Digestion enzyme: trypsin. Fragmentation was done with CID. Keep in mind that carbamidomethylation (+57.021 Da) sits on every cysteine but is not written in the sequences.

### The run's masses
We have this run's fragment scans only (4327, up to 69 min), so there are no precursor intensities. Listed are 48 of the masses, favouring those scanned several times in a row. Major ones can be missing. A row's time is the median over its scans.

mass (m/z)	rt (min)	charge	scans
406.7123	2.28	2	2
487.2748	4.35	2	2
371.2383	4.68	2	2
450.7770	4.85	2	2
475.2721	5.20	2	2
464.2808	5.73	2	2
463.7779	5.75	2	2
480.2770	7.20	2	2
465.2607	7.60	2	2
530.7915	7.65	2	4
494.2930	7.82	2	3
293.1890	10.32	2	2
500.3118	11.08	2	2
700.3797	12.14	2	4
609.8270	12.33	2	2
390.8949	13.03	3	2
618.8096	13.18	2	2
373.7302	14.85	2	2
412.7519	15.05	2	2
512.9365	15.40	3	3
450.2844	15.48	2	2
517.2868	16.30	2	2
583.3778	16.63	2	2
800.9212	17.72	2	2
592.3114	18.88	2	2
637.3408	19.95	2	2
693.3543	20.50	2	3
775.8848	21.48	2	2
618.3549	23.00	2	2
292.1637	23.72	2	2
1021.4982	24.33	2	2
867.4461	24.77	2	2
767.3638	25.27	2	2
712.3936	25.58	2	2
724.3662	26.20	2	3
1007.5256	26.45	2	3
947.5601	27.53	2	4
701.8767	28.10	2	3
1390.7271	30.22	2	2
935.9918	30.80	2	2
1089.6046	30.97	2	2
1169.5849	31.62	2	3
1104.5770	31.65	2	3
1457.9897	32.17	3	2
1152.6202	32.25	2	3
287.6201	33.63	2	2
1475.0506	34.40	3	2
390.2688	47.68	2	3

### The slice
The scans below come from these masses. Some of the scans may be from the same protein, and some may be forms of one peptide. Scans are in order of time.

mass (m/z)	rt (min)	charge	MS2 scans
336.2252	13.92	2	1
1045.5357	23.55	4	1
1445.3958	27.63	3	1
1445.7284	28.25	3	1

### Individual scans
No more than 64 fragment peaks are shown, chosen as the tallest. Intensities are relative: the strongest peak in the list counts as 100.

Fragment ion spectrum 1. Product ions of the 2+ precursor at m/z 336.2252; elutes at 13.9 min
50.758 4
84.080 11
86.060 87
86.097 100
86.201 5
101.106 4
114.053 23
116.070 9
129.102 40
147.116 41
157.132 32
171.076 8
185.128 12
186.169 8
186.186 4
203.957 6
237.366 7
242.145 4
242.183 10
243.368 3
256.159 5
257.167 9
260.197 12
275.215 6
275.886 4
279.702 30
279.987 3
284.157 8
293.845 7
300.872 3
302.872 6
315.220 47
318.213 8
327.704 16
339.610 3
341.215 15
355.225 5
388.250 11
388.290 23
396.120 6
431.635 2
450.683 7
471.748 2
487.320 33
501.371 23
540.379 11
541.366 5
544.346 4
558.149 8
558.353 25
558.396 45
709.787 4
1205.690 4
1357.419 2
Peaks accounted for: 84.080 Imm-K-NH3 | 86.097 Imm-L/I | 101.106 Imm-K | 129.102 y1-H2O | 147.116 y1 | 157.132 a2 | 185.128 b2 | 242.183 y2-H2O | 260.197 y2 | 341.215 b4 | 388.250 y4 | 487.320 y5 | 558.353 y6
Best candidate: IAVGALK
Estimated probability: 90%

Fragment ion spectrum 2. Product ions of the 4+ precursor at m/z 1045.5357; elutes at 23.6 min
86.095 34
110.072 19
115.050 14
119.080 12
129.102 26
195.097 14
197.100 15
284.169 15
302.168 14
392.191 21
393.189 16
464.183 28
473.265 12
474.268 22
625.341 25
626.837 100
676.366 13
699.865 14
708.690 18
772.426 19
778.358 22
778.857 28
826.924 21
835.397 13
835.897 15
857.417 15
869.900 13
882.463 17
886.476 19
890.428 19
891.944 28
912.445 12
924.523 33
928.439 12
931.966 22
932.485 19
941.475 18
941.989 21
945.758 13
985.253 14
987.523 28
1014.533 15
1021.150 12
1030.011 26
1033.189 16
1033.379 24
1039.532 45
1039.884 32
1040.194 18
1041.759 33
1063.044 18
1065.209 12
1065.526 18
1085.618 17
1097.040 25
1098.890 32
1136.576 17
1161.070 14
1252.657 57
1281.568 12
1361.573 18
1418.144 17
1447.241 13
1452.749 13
Peaks accounted for: 86.095 Imm-L/I | 110.072 Imm-H | 474.268 y4 | 625.341 b5-H2O | 626.837 b11-H2O++ | 699.865 b12++ | 708.690 y19+++ | 772.426 y7 | 886.476 y9 | 987.523 y10 | 1039.532 b9-NH3 | 1252.657 b11-H2O | 1452.749 b13-NH3
Best candidate: IKYTHNEAVITQAEVEEVHQFTPFHEITGGNAIVEAR picked at isotope +1
Estimated probability: 45%

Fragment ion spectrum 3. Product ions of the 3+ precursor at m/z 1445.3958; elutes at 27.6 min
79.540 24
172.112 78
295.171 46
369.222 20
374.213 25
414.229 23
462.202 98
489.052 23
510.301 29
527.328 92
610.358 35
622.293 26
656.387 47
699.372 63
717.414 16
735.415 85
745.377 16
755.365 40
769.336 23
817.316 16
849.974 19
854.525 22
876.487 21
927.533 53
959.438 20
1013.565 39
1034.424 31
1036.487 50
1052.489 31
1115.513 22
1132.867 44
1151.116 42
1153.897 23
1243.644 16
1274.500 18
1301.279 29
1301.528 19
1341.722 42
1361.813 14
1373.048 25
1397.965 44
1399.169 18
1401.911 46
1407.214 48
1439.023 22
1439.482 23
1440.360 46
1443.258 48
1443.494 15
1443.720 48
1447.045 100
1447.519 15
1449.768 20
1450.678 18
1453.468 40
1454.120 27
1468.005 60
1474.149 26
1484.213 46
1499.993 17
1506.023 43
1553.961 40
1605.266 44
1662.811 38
Peaks accounted for: 414.229 b4 | 510.301 b5-NH3 | 527.328 b5 | 610.358 b6-H2O | 735.415 y6 | 1013.565 b10 | 1052.489 y9 | 1115.513 y21++ | 1341.722 b25++ | 1407.214 b26++ | 1450.678 y13
Best candidate: LTQALTGQLSIPIKFEYSNGHVGNLMAPDSVSDDGLNIYR
Estimated probability: 60%

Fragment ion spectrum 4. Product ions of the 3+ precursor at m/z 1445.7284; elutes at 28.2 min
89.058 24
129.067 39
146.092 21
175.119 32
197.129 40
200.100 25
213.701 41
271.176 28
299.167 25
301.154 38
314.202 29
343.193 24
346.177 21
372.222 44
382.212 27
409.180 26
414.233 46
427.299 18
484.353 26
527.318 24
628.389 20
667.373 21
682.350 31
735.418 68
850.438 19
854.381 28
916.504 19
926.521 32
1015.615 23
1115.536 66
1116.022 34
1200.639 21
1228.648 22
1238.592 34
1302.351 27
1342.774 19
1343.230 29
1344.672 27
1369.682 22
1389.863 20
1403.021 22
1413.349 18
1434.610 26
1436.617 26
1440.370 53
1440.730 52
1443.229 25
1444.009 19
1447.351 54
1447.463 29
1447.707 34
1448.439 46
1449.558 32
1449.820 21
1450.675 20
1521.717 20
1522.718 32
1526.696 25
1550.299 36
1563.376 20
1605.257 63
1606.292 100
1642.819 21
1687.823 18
Peaks accounted for: 175.119 y1 | 197.129 b2-H2O | 343.193 b3 | 409.180 int N[Deamidated]GHV | 414.233 b4 | 527.318 b5 | 667.373 b7-H2O | 735.418 y6 | 850.438 y7 | 926.521 b9 | 1115.536 y21++ | 1228.648 b23++ | 1238.592 y11 | 1443.229 b27++ | 1450.675 y13 | 1521.717 y14 | 1522.718 y14 isotope | 1605.257 y29++
Best candidate: LTQALTGQLSIPIKFEYSN[Deamidated]GHVGNLMAPDSVSDDGLNIYR
Estimated probability: 55%
Lower-ranked matches: LTQALTGQLSIPIKFEYSNGHVGN[Deamidated]LMAPDSVSDDGLNIYR (confidence 20%)
Localization is not certain.

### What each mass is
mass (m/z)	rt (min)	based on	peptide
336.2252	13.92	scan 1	IAVGALK
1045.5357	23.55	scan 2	IKYTHNEAVITQAEVEEVHQFTPFHEITGGNAIVEAR picked at isotope +1 (only a guess)
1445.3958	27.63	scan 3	LTQALTGQLSIPIKFEYSNGHVGNLMAPDSVSDDGLNIYR (uncertain)
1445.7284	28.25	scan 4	LTQALTGQLSIPIKFEYSN[Deamidated]GHVGNLMAPDSVSDDGLNIYR (uncertain)